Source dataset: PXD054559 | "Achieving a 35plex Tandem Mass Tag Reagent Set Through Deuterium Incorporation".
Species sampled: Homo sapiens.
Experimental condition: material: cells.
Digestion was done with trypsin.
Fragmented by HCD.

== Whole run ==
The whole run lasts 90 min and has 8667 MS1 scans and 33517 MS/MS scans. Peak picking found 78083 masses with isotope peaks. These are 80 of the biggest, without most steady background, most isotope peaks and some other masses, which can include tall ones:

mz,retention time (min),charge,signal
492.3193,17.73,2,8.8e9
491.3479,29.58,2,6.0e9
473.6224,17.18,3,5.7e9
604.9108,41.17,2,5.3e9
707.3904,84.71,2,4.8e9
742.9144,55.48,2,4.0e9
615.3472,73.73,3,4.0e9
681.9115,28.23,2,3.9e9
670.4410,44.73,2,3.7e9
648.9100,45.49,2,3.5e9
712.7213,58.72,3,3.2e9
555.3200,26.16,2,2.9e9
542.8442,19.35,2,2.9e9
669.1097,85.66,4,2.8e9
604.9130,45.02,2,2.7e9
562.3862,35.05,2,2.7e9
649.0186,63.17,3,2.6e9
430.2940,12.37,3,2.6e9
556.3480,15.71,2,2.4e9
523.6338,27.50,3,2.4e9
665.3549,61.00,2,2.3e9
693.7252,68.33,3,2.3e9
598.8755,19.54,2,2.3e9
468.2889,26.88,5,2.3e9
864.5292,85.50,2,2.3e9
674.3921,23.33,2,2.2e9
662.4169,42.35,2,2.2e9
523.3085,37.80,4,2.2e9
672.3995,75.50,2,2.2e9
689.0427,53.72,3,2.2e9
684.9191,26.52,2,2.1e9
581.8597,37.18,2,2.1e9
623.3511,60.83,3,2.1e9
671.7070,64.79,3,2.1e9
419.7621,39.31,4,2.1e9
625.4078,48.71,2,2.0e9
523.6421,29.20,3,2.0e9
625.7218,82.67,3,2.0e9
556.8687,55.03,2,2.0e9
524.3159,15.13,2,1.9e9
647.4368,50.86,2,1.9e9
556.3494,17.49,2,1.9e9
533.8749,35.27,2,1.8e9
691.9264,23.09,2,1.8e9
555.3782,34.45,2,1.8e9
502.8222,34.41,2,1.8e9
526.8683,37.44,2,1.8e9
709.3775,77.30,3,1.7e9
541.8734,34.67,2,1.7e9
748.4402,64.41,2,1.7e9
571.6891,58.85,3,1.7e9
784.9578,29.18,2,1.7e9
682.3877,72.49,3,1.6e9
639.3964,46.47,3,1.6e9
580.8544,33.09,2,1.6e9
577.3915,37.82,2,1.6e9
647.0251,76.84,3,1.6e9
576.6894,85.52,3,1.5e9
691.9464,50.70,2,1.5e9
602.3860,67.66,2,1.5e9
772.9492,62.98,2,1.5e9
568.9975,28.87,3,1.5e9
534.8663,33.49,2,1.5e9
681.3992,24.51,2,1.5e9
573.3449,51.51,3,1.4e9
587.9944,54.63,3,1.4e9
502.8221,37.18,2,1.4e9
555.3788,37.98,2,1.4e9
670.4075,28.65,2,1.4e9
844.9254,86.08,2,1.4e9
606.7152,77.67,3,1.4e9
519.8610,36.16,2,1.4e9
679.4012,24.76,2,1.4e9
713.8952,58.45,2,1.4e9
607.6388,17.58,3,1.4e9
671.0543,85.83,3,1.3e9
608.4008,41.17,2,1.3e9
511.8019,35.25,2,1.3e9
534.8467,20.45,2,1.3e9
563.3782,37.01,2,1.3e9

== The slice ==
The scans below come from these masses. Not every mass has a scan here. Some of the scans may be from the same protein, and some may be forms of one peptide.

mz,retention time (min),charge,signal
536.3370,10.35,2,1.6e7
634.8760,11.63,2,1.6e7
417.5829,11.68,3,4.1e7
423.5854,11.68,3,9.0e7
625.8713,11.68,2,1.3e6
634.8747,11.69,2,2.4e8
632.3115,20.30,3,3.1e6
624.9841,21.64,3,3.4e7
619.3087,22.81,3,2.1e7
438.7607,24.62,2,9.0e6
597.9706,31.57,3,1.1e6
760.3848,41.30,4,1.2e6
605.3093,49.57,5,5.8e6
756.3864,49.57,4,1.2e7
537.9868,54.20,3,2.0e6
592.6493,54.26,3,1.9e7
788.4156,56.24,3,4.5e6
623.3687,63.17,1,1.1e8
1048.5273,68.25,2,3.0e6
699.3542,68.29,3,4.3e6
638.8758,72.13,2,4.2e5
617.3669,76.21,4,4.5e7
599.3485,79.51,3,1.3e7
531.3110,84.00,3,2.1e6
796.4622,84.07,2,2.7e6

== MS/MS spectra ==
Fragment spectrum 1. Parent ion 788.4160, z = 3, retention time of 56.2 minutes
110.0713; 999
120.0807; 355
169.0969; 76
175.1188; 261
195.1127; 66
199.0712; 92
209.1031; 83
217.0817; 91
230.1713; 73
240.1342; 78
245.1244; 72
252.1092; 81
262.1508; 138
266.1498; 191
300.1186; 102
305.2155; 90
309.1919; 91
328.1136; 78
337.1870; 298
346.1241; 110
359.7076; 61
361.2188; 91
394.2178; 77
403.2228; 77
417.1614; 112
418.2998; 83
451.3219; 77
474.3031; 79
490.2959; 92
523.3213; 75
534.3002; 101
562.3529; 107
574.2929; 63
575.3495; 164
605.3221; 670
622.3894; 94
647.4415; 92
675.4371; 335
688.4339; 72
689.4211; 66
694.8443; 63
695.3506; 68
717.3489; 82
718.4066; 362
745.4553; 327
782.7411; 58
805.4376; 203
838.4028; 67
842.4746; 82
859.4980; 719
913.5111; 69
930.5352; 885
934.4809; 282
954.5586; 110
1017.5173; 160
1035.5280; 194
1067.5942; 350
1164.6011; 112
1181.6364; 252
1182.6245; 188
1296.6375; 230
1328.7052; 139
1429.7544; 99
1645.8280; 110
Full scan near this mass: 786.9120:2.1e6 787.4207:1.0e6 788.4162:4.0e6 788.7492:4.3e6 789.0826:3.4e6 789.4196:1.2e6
Call: (tmtpro)-GQDISETFNHANGLTLVSR [confident]
From: Serine/threonine-protein phosphatase 2A catalytic subunit alpha isoform (PPP2CA, P67775) (or a close relative)
Annotated peaks:
175.1188 y1 +R
262.1508 y2 +S
361.2188 y3 +V
474.3031 y4 +L
575.3495 y5 +T
688.4339 y6 +L
745.4553 y7 +G
859.4980 y8 +N
930.5352 y9 +A
1067.5942 y10 +H
534.3002 y10 2+
1181.6364 y11 +N
1328.7052 y12 +F
1429.7544 y13 +T
1645.8280 y15 +SE
490.2959 b2 +(tmtpro)-GQ
605.3221 b3 +D
718.4066 b4 +I
805.4376 b5 +S
934.4809 b6 +E
1035.5280 b7 +T
1296.6375 b9 +FN
717.3489 b10 2+ +H
838.4028 b13 2+ +ANG
245.1244 y2-NH3
842.4746 y8-NH3
913.5111 y9-NH3
1017.5173 b7-H2O
782.7411 prec-NH3 3+
199.0712 internal SE-H2O
209.1031 internal HA
217.0817 internal SE
252.1092 internal NH
110.0713 imm. H
120.0807 imm. F
305.2155 intact tag

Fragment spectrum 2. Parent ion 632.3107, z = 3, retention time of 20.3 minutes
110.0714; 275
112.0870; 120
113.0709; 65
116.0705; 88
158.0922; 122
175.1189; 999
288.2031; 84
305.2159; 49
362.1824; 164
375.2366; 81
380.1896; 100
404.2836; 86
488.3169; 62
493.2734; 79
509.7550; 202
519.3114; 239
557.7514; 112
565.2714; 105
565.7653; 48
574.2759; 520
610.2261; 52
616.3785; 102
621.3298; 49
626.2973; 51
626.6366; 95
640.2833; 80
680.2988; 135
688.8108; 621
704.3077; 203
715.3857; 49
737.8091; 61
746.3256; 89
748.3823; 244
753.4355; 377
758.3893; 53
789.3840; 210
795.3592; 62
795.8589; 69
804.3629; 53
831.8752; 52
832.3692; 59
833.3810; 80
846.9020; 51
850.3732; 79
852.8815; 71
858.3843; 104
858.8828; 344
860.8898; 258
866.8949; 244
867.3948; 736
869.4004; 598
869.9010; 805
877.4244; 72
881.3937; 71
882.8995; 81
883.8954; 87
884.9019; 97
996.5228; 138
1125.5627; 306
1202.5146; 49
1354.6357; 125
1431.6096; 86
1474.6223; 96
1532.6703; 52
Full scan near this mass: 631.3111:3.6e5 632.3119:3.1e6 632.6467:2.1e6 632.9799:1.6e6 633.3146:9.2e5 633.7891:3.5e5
Call: (tmtpro)-VDNDENEHQLSLR, carrying a sodium ion in place of a proton (+21.982 Da) at an undetermined site [probable]
From: Nucleophosmin (NPM1, P06748)
Annotated peaks:
175.1189 y1 +R
288.2031 y2 +L
375.2366 y3 +S
488.3169 y4 +L
616.3785 y5 +Q
753.4355 y6 +H
509.7550 y8 2+ +NE(na)
574.2759 y9 2+ +E
688.8108 y11 2+ +ND
746.3256 y12 2+ +D
404.2836 b1 +(tmtpro)-V
519.3114 b2 +D
748.3823 b4 +ND
877.4244 b5 +E
640.2833 b8 2+ +NE(na)H
704.3077 b9 2+ +Q
804.3629 b11 2+ +LS
158.0922 y1-NH3
565.2714 y9-H2O 2+
565.7653 y9-NH3 2+
680.2988 y11-NH3 2+
1474.6223 y12-NH3
737.8091 y12-NH3 2+
795.3592 b11-H2O 2+
795.8589 b11-NH3 2+
626.6366 prec-NH3 3+
110.0714 imm. H
112.0870 imm. R-NH3
305.2159 intact tag

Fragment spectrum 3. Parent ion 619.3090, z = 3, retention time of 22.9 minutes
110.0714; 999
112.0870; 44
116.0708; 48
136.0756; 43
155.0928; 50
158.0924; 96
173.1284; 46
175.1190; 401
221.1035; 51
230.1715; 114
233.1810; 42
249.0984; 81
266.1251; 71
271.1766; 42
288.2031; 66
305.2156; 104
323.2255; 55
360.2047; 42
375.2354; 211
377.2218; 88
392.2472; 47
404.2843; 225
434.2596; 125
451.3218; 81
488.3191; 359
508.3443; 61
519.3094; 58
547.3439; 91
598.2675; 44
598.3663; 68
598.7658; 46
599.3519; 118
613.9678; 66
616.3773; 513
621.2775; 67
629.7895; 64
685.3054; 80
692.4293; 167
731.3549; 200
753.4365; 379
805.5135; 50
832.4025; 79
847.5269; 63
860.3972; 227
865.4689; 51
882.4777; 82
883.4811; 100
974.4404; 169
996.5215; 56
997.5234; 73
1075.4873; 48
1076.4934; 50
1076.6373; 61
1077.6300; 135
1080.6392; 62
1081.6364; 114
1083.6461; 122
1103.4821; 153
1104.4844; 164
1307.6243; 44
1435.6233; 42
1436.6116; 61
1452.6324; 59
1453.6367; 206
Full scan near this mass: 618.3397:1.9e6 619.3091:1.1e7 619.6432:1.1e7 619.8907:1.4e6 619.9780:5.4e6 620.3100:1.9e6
Against scan 2, this peptide measures about 39.01 Da lighter. Recurring here: scan 2's b1, b2, y1, y2, y3, y4, y5 and y6.
Call: (tmtpro)-VDN(-nh3)DENEHQLSLR [likely]
From: Nucleophosmin (NPM1, P06748), if the peptide is right
Annotated peaks:
175.1190 y1 +R
288.2031 y2 +L
375.2354 y3 +S
488.3191 y4 +L
616.3773 y5 +Q
753.4365 y6 +H
377.2218 y6 2+
882.4777 y7 +E
996.5215 y8 +N
1452.6324 y12
404.2843 b1 +(tmtpro)-V
519.3094 b2 +D
731.3549 b4 +N(-nh3)D
860.3972 b5 +E
974.4404 b6 +N
1103.4821 b7 +E
158.0924 y1-NH3
271.1766 y2-NH3
598.3663 y5-H2O
599.3519 y5-NH3
832.4025 b12-H2O 2+
1075.4873 a7
266.1251 internal HQ
110.0714 imm. H
112.0870 imm. R-NH3
305.2156 intact tag
1076.4934 a7 iso1
1104.4844 b7 iso1

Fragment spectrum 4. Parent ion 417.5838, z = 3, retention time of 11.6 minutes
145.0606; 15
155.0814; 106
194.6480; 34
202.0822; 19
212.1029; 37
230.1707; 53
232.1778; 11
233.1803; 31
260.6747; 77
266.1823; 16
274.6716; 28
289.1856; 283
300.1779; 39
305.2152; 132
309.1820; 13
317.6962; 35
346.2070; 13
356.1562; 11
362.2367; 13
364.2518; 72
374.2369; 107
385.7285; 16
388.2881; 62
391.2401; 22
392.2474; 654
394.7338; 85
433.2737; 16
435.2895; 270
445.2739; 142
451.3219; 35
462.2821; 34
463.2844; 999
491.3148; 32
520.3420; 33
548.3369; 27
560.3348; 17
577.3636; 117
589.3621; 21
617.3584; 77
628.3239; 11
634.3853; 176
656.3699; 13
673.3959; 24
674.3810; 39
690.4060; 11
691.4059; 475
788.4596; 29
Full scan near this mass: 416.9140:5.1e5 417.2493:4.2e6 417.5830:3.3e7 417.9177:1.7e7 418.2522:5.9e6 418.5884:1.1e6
Call: (tmtpro)-SAPGGGS(-h2o)K(tmtpro) [probable]
From: Nucleophosmin (NPM1, P06748)
Annotated peaks:
451.3219 y1 +K(tmtpro)
520.3420 y2 +S(-h2o)
260.6747 y2 2+
577.3636 y3 +G
289.1856 y3 2+
634.3853 y4 +G
317.6962 y4 2+
691.4059 y5 +G
346.2070 y5 2+
788.4596 y6 +P
394.7338 y6 2+
392.2474 b1 +(tmtpro)-S
463.2844 b2 +A
560.3348 b3 +P
617.3584 b4 +G
674.3810 b5 +G
309.1820 y4-NH3 2+
673.3959 y5-H2O
385.7285 y6-H2O 2+
445.2739 b2-H2O
656.3699 b5-H2O
364.2518 a1
435.2895 a2
589.3621 a4
155.0814 internal PG
212.1029 internal PGG
305.2152 intact tag

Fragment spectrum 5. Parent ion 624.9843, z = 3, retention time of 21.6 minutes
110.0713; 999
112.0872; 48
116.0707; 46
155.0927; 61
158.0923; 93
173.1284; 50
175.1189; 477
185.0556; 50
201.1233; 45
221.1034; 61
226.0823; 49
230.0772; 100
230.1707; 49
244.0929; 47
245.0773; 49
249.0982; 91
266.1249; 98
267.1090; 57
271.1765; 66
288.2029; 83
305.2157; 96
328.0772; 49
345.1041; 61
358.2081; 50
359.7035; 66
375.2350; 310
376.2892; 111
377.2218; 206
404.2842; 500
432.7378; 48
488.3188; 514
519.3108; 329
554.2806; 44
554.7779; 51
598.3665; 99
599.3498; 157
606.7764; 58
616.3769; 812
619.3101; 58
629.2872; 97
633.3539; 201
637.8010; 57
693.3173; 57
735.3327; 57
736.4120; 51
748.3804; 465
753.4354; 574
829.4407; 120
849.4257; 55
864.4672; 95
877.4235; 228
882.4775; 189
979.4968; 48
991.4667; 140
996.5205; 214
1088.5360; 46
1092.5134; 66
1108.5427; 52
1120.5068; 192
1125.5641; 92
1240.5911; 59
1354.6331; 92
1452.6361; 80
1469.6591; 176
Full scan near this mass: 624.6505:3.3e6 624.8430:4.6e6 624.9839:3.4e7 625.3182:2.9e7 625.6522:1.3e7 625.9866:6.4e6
Against scan 2, this peptide measures about 21.98 Da lighter. Recurring here: that scan's b4, b5, y1, y2, y3, y4, y5 and y6. Moved by the same mass, divided by the ion's charge: scan 2's b8 2+ to 629.2872, b9 2+ to 693.3173, y12 2+ to 735.3327.
Call: (tmtpro)-VDNDENEHQLSLR [confident]
From: Nucleophosmin (NPM1, P06748)
Annotated peaks:
175.1189 y1 +R
288.2029 y2 +L
375.2350 y3 +S
488.3188 y4 +L
616.3769 y5 +Q
753.4354 y6 +H
377.2218 y6 2+
882.4775 y7 +E
996.5205 y8 +N
1125.5641 y9 +E
1240.5911 y10 +D
1354.6331 y11 +N
1469.6591 y12 +D
735.3327 y12 2+
404.2842 b1 +(tmtpro)-V
519.3108 b2 +D
633.3539 b3 +N
748.3804 b4 +D
877.4235 b5 +E
991.4667 b6 +N
1120.5068 b7 +E
629.2872 b8 2+ +H
693.3173 b9 2+ +Q
158.0923 y1-NH3
271.1765 y2-NH3
358.2081 y3-NH3
598.3665 y5-H2O
599.3498 y5-NH3
736.4120 y6-NH3
864.4672 y7-H2O
432.7378 y7-H2O 2+
979.4968 y8-NH3
1108.5427 y9-NH3
554.2806 y9-H2O 2+
554.7779 y9-NH3 2+
1452.6361 y12-NH3
376.2892 a1
849.4257 a5
1092.5134 a7
619.3101 prec-NH3 3+
173.1284 internal LS-CO
201.1233 internal LS
226.0823 internal EN-H2O
230.0772 internal DN
244.0929 internal EN
245.0773 internal DE
249.0982 internal EH-H2O
266.1249 internal HQ
267.1090 internal EH
345.1041 internal DND
110.0713 imm. H
112.0872 imm. R-NH3
305.2157 intact tag

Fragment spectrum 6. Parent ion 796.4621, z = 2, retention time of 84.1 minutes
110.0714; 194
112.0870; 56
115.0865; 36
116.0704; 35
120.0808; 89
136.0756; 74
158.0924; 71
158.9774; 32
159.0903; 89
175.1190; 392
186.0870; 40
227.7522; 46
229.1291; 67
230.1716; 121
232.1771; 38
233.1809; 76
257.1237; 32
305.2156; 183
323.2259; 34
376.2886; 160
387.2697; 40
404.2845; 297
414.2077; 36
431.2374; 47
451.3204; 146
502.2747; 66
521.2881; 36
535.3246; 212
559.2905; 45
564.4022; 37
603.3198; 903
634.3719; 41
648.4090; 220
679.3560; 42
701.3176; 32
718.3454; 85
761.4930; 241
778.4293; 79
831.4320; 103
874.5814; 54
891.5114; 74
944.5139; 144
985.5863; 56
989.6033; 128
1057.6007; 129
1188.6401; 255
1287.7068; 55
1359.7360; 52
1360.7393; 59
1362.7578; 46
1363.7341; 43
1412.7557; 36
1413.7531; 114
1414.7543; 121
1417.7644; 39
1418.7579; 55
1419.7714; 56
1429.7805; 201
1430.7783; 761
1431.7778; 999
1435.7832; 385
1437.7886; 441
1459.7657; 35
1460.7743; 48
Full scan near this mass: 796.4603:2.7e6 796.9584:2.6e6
Call: (tmtpro)-VMLLLDTAGGAAR [confident]
From: Treslin (TICRR, Q7Z2Z1)
Annotated peaks:
175.1190 y1 +R
431.2374 y5
502.2747 y6 +A
603.3198 y7 +T
718.3454 y8 +D
831.4320 y9 +L
944.5139 y10 +L
1057.6007 y11 +L
1188.6401 y12 +M
404.2845 b1 +(tmtpro)-V
535.3246 b2 +M
648.4090 b3 +L
761.4930 b4 +L
874.5814 b5 +L
989.6033 b6 +D
158.0924 y1-NH3
229.1291 y2-NH3
414.2077 y5-NH3
701.3176 y8-NH3
376.2886 a1
186.0870 internal AGG
257.1237 internal AGGA
112.0870 imm. R-NH3
305.2156 intact tag

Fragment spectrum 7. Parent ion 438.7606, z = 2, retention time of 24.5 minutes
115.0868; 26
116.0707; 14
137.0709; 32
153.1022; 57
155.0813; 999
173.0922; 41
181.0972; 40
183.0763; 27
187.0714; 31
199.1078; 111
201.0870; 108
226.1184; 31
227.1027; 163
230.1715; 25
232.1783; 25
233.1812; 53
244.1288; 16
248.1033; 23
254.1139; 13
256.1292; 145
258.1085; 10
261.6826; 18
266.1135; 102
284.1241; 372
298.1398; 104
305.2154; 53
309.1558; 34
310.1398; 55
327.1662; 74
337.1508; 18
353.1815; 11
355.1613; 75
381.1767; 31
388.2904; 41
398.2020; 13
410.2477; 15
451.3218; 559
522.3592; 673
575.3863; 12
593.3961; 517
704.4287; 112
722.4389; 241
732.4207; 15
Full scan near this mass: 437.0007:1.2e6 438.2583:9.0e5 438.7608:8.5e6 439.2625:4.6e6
Call: no peptide assigned

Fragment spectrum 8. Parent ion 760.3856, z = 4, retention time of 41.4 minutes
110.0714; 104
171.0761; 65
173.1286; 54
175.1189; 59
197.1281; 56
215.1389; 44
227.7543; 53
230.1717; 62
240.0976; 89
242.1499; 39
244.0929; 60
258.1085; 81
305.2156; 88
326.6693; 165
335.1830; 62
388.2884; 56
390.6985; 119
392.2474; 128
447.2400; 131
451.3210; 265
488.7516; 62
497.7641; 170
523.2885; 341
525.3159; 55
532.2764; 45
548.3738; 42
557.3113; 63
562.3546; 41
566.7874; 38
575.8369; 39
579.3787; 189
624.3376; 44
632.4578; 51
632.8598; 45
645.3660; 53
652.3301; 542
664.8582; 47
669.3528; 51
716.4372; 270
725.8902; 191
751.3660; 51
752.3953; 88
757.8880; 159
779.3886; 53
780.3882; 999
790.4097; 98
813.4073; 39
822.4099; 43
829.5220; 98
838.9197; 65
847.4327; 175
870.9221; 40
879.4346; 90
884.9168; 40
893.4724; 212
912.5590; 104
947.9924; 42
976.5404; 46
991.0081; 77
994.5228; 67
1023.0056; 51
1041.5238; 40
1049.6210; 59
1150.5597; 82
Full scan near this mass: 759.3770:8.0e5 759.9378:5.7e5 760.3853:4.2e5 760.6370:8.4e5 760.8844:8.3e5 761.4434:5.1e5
Call: (tmtpro)-SMEQLTSSLNEGENTHM(ox)IHQK(tmtpro) [confident]
From: Elongation factor-like GTPase 1 (EFL1, Q7Z2Z2)
Annotated peaks:
451.3210 y1 +K(tmtpro)
579.3787 y2 +Q
716.4372 y3 +H
829.5220 y4 +I
557.3113 y6 2+ +HM(ox)
664.8582 y8 2+ +NT
757.8880 y10 2+ +GE
822.4099 y11 2+ +E
879.4346 y12 2+ +N
1023.0056 y15 2+ +SSL
392.2474 b1 +(tmtpro)-S
523.2885 b2 +M
652.3301 b3 +E
780.3882 b4 +Q
893.4724 b5 +L
994.5228 b6 +T
562.3546 y2-NH3
912.5590 y5-CH4SO
1049.6210 y6-CH4SO
525.3159 y6-CH4SO 2+
632.8598 y8-CH4SO 2+
725.8902 y10-CH4SO 2+
790.4097 y11-CH4SO 2+
813.4073 y11-H2O 2+
847.4327 y12-CH4SO 2+
870.9221 y12-NH3 2+
991.0081 y15-CH4SO 2+
624.3376 a3
752.3953 a4
197.1281 internal LT-H2O
215.1389 internal LT
240.0976 internal EQ-H2O
242.1499 internal QL
244.0929 internal NE
258.1085 internal EQ
110.0714 imm. H
305.2156 intact tag

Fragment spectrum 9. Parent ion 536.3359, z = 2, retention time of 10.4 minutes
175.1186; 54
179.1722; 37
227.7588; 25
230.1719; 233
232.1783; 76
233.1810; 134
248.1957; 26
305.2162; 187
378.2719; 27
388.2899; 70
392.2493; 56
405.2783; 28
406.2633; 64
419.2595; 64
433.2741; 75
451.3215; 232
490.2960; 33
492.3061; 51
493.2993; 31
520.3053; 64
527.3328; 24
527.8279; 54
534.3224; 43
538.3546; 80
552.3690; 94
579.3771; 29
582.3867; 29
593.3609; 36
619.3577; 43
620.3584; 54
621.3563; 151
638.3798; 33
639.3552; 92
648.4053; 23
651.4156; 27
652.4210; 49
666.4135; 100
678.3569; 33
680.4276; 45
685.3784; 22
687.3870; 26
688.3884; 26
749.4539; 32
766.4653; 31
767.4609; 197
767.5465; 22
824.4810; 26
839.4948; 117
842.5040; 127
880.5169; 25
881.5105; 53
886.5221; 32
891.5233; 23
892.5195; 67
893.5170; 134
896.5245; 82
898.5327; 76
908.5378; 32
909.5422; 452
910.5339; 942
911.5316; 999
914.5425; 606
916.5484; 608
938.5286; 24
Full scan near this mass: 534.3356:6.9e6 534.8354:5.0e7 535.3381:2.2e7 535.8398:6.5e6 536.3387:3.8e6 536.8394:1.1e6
Call: no reliable match

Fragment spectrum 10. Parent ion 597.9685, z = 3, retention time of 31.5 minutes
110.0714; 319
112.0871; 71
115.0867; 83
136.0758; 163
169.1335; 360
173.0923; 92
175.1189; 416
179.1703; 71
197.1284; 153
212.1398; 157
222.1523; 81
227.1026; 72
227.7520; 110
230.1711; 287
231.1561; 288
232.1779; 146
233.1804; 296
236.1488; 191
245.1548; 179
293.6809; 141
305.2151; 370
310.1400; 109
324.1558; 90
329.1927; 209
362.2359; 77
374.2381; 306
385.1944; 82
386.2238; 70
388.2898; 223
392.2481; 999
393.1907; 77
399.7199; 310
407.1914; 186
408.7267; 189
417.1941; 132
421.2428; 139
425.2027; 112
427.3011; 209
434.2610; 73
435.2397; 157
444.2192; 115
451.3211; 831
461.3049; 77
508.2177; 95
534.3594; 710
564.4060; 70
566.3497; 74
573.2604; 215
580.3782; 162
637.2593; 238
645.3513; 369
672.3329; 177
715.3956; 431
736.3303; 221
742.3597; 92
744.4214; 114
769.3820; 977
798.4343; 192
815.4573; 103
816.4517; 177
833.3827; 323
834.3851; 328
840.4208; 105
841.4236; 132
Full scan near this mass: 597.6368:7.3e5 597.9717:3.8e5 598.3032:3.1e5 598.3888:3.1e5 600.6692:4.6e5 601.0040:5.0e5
Call: (tmtpro)-SPPETAAPVEDM(ox)AR with an M+1 precursor [confident]
From: Bargin (BARGIN, Q6ZT62) (or a close relative)
Annotated peaks:
175.1189 y1 +R
393.1907 y3 +M(ox)A
508.2177 y4 +D
637.2593 y5 +E
736.3303 y6 +V
833.3827 y7 +P
417.1941 y7 2+
392.2481 b1 +(tmtpro)-S
715.3956 b4 +PPE
329.1927 y3-CH4SO
444.2192 y4-CH4SO
573.2604 y5-CH4SO
672.3329 y6-CH4SO
769.3820 y7-CH4SO
385.1944 y7-CH4SO 2+
840.4208 y8-CH4SO
798.4343 b5-H2O
461.3049 a2
324.1558 internal PPE
425.2027 internal PPET
112.0871 imm. R-NH3
305.2151 intact tag
834.3851 y7 iso1
841.4236 y8-CH4SO iso1

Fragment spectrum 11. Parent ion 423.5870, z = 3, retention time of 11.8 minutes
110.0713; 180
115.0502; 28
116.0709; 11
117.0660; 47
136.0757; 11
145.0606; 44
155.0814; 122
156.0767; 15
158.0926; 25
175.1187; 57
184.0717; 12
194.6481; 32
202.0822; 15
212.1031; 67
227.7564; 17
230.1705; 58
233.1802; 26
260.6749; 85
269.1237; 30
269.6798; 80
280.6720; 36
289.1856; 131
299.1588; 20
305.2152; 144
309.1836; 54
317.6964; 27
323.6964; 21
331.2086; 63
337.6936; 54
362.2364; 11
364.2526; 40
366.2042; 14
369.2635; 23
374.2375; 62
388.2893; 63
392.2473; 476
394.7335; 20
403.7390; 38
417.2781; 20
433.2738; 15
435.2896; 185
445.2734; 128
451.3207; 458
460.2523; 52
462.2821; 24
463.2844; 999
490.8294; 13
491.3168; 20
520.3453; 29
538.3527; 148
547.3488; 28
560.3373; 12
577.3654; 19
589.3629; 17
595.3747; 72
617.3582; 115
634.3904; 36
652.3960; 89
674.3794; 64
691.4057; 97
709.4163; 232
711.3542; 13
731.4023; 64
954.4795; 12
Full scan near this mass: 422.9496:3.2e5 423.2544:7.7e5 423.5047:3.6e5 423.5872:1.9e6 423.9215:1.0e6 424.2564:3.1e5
Compared with scan 4, the neutral mass is about 18.01 Da heavier. Shared peaks include scan 4's b1, b2, b3, b4, b5 and y1. Shifted by that mass, divided by the ion's charge: that scan's y2 to 538.3527, y2 2+ to 269.6798, y3 to 595.3747, y4 to 652.3960, y5 to 709.4163.
Call: (tmtpro)-SAPGGGSK(tmtpro) [confident]
From: Nucleophosmin (NPM1, P06748)
Annotated peaks:
451.3207 y1 +K(tmtpro)
538.3527 y2 +S
269.6798 y2 2+
595.3747 y3 +G
652.3960 y4 +G
709.4163 y5 +G
403.7390 y6 2+ +P
392.2473 b1 +(tmtpro)-S
463.2844 b2 +A
560.3373 b3 +P
617.3582 b4 +G
674.3794 b5 +G
731.4023 b6 +G
520.3453 y2-H2O
260.6749 y2-H2O 2+
577.3654 y3-H2O
289.1856 y3-H2O 2+
634.3904 y4-H2O
317.6964 y4-H2O 2+
691.4057 y5-H2O
394.7335 y6-H2O 2+
445.2734 b2-H2O
364.2526 a1
435.2896 a2
589.3629 a4
115.0502 internal GG
117.0660 internal GS-CO
145.0606 internal GS
155.0814 internal PG
184.0717 internal GGS-H2O
202.0822 internal GGS
212.1031 internal PGG
269.1237 internal PGGG
305.2152 intact tag

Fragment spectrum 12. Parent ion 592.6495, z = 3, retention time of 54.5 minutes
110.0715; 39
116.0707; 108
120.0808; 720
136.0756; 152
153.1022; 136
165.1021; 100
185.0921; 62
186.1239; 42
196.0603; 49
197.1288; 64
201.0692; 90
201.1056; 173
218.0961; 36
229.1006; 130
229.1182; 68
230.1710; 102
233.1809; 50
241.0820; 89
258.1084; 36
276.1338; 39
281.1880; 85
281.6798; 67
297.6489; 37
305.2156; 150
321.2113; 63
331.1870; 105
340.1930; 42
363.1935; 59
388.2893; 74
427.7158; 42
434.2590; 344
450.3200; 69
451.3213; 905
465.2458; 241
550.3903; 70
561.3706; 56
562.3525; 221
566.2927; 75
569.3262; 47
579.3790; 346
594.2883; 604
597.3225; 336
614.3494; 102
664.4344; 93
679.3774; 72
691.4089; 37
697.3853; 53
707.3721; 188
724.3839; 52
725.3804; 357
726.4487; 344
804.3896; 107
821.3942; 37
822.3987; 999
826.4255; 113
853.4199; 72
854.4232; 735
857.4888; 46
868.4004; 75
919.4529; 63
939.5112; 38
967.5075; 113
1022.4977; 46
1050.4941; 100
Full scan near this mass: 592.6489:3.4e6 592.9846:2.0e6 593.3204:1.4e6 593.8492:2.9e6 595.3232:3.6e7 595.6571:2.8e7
Call: (tmtpro)-C(cam)EIDPMFQK(tmtpro) [confident]
From: Condensin complex subunit 2 (NCAPH, Q15003)
Annotated peaks:
451.3213 y1 +K(tmtpro)
579.3790 y2 +Q
726.4487 y3 +F
857.4888 y4 +M
465.2458 b1 +(tmtpro)-C(cam)
594.2883 b2 +E
707.3721 b3 +I
822.3987 b4 +D
919.4529 b5 +P
1050.4941 b6 +M
561.3706 y2-H2O
562.3525 y2-NH3
281.6798 y2-NH3 2+
804.3896 b4-H2O
566.2927 a2
679.3774 a3
1022.4977 a6
201.1056 internal PM-CO
229.1006 internal PM
229.1182 internal ID
276.1338 internal FQ
120.0808 imm. F
305.2156 intact tag

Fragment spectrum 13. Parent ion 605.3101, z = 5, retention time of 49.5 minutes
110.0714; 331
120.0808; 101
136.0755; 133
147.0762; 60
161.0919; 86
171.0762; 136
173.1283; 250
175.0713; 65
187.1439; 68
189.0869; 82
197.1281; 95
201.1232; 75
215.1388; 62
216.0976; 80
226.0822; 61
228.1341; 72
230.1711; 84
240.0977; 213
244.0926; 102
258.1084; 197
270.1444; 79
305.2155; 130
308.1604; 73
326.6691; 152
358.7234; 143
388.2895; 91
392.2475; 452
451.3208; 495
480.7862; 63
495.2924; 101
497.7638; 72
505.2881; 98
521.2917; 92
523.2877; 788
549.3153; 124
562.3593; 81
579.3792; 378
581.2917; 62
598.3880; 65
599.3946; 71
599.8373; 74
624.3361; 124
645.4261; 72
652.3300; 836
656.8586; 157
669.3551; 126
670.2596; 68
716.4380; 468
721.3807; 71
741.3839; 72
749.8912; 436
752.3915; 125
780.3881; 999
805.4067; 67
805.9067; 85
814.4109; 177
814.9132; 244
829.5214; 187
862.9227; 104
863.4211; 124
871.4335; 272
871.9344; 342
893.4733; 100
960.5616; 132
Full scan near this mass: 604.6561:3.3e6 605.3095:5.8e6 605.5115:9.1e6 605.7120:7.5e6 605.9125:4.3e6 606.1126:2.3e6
Compared with scan 8, the neutral mass is about 16.00 Da lighter. Recurring here: scan 8's b2, b3, b4, b5, y1, y2, y3 and y4. Shifted by that mass, divided by the ion's charge: that scan's y6 2+ to 549.3153, y8 2+ to 656.8586, y10 2+ to 749.8912, y11 2+ to 814.4109, y12 2+ to 871.4335.
Call: (tmtpro)-SMEQLTSSLNEGENTHMIHQK(tmtpro) [confident]
From: Elongation factor-like GTPase 1 (EFL1, Q7Z2Z2)
Annotated peaks:
451.3208 y1 +K(tmtpro)
579.3792 y2 +Q
716.4380 y3 +H
358.7234 y3 2+
829.5214 y4 +I
960.5616 y5 +M
480.7862 y5 2+
549.3153 y6 2+ +H
599.8373 y7 2+ +T
656.8586 y8 2+ +N
721.3807 y9 2+ +E
749.8912 y10 2+ +G
814.4109 y11 2+ +E
871.4335 y12 2+ +N
581.2917 y12 3+
392.2475 b1 +(tmtpro)-S
523.2877 b2 +M
652.3300 b3 +E
780.3881 b4 +Q
893.4733 b5 +L
741.3839 y10-NH3 2+
805.4067 y11-H2O 2+
805.9067 y11-NH3 2+
862.9227 y12-NH3 2+
495.2924 a2
624.3361 a3
752.3915 a4
147.0762 internal SS-CO
161.0919 internal TS-CO
171.0762 internal TS-H2O
173.1283 internal SL-CO
175.0713 internal SS
187.1439 internal LT-CO
189.0869 internal TS
197.1281 internal LT-H2O
201.1232 internal SL
215.1388 internal LT
216.0976 internal NT
226.0822 internal NE-H2O
228.1341 internal LN
240.0977 internal EQ-H2O
244.0926 internal NE
258.1084 internal EQ
110.0714 imm. H
305.2155 intact tag
814.9132 y11 2+ iso1
863.4211 y12-NH3 2+ iso1
871.9344 y12 2+ iso1

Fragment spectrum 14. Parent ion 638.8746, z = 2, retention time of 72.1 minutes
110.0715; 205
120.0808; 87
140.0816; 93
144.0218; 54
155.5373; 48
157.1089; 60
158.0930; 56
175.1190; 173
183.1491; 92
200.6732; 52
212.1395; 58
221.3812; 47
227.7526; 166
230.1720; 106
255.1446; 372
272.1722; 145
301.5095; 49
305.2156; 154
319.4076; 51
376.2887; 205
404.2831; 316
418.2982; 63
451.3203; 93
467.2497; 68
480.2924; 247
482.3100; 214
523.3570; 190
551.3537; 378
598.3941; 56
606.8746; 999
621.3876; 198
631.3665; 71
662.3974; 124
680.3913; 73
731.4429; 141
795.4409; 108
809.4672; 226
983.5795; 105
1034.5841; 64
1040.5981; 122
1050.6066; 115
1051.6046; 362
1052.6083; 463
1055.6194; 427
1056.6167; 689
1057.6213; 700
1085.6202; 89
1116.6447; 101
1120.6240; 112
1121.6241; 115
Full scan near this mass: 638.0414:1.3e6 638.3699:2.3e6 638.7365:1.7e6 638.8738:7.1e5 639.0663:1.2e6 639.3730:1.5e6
Call: (tmtpro)-VFPM(ox)PLPR [confident]
From: Condensin complex subunit 2 (NCAPH, Q15003)
Annotated peaks:
175.1190 y1 +R
272.1722 y2 +P
482.3100 y4 +PL
404.2831 b1 +(tmtpro)-V
551.3537 b2 +F
795.4409 b4 +PM(ox)
157.1089 y1-H2O
158.0930 y1-NH3
255.1446 y2-NH3
662.3974 y6-CH4SO
809.4672 y7-CH4SO
731.4429 b4-CH4SO
376.2887 a1
523.3570 a2
606.8746 prec-CH4SO 2+
120.0808 imm. F
305.2156 intact tag

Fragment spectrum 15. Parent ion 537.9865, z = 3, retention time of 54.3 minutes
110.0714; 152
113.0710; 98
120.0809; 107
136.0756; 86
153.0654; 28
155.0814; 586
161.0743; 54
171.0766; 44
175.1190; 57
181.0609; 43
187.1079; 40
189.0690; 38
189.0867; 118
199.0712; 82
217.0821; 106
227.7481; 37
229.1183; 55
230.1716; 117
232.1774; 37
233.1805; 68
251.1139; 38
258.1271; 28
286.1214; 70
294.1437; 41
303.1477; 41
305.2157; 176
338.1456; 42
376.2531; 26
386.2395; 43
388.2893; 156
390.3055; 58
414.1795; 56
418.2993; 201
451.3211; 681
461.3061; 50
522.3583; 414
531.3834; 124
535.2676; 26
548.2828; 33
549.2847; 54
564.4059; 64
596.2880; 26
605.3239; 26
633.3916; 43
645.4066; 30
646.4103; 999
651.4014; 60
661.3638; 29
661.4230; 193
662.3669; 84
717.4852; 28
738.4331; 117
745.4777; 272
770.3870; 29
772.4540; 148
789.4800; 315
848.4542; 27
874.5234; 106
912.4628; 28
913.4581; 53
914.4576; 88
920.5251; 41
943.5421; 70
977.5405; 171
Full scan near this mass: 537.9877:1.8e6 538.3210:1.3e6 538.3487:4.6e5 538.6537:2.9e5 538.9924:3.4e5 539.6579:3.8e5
Call: (tmtpro)-LLDVESEAK(tmtpro) [confident]
From: Treslin (TICRR, Q7Z2Z1)
Annotated peaks:
451.3211 y1 +K(tmtpro)
522.3583 y2 +A
651.4014 y3 +E
738.4331 y4 +S
418.2993 b1 +(tmtpro)-L
531.3834 b2 +L
646.4103 b3 +D
745.4777 b4 +V
874.5234 b5 +E
633.3916 y3-H2O
943.5421 b6-H2O
390.3055 a1
717.4852 a4
189.0867 internal ES-CO
199.0712 internal ES-H2O
217.0821 internal ES
229.1183 internal LD
305.2157 intact tag

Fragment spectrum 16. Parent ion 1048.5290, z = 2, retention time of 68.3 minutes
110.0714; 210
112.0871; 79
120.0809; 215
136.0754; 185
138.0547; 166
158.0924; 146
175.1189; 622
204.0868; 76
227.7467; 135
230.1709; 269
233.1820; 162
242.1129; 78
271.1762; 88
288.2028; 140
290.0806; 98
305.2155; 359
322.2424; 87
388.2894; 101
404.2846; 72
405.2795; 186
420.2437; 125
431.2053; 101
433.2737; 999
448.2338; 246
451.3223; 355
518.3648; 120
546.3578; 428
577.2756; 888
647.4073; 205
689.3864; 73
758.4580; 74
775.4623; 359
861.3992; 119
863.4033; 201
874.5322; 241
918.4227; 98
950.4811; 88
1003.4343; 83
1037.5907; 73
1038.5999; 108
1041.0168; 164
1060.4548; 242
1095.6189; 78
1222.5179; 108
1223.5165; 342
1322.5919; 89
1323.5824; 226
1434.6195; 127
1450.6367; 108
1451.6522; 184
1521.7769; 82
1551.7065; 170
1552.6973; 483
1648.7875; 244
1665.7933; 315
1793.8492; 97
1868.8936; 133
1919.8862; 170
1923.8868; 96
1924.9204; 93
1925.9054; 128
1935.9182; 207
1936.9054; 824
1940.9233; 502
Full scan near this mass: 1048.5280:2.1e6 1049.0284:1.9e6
Call: (tmtpro)-QITQVYGFYDEC(cam)LR [confident]
From: Serine/threonine-protein phosphatase 2A catalytic subunit alpha isoform (PPP2CA, P67775) (or a close relative)
Annotated peaks:
175.1189 y1 +R
288.2028 y2 +L
448.2338 y3 +C(cam)
577.2756 y4 +E
1222.5179 y9
433.2737 b1 +(tmtpro)-Q
546.3578 b2 +I
647.4073 b3 +T
775.4623 b4 +Q
874.5322 b5 +V
1037.5907 b6 +Y
158.0924 y1-NH3
271.1762 y2-NH3
431.2053 y3-NH3
405.2795 a1
518.3648 a2
290.0806 internal EC(cam)
112.0871 imm. R-NH3
120.0809 imm. F
136.0754 imm. Y
305.2155 intact tag

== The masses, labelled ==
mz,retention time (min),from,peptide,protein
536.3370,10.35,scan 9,unassigned,-
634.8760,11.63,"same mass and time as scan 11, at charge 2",(tmtpro)-SAPGGGSK(tmtpro),NPM1
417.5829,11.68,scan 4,(tmtpro)-SAPGGGS(-h2o)K(tmtpro),NPM1
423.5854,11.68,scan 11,(tmtpro)-SAPGGGSK(tmtpro),NPM1
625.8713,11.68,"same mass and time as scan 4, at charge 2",(tmtpro)-SAPGGGS(-h2o)K(tmtpro),NPM1
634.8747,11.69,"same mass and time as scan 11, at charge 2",(tmtpro)-SAPGGGSK(tmtpro),NPM1
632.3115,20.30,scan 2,"(tmtpro)-VDNDENEHQLSLR plus a sodium ion in place of a proton (+21.982 Da), site not determined",NPM1
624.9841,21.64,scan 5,(tmtpro)-VDNDENEHQLSLR,NPM1
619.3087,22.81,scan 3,(tmtpro)-VDN(-nh3)DENEHQLSLR (uncertain),"NPM1, if the peptide is right"
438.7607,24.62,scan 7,unassigned,-
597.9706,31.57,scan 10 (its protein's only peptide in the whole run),(tmtpro)-SPPETAAPVEDM(ox)AR with an M+1 precursor,BARGIN (or a close relative) (rests on one peptide)
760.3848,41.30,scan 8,(tmtpro)-SMEQLTSSLNEGENTHM(ox)IHQK(tmtpro),EFL1
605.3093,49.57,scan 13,(tmtpro)-SMEQLTSSLNEGENTHMIHQK(tmtpro),EFL1
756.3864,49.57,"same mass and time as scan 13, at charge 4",(tmtpro)-SMEQLTSSLNEGENTHMIHQK(tmtpro),EFL1
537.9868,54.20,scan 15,(tmtpro)-LLDVESEAK(tmtpro),TICRR
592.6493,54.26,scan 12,(tmtpro)-C(cam)EIDPMFQK(tmtpro),NCAPH
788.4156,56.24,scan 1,(tmtpro)-GQDISETFNHANGLTLVSR,PPP2CA (or a close relative)
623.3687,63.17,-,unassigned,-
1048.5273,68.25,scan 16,(tmtpro)-QITQVYGFYDEC(cam)LR,PPP2CA (or a close relative)
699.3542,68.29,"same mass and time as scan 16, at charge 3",(tmtpro)-QITQVYGFYDEC(cam)LR,PPP2CA (or a close relative)
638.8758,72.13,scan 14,(tmtpro)-VFPM(ox)PLPR,NCAPH
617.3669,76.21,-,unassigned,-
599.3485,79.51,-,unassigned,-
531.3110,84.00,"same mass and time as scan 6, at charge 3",(tmtpro)-VMLLLDTAGGAAR,TICRR
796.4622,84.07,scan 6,(tmtpro)-VMLLLDTAGGAAR,TICRR

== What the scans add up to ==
- Scans 1 and 16: 2 peptides of Serine/threonine-protein phosphatase 2A catalytic subunit alpha isoform (PPP2CA, P67775). These scans cover residues 122-135 and 221-239 of its 309 residues. Each could also come from a close relative.
- Scans 2, 4, 5 and 11: 2 peptides of Nucleophosmin (NPM1, P06748). These scans cover residues 33-45 and 143-150 of its 294 residues. Scan 3 may belong here too.
- Scans 6 and 15: 2 peptides of Treslin (TICRR, Q7Z2Z1). These scans cover residues 7-19 and 133-141 of its 1910 residues.
- Scans 12 and 14: 2 peptides of Condensin complex subunit 2 (NCAPH, Q15003). These scans cover residues 33-40 and 239-247 of its 741 residues.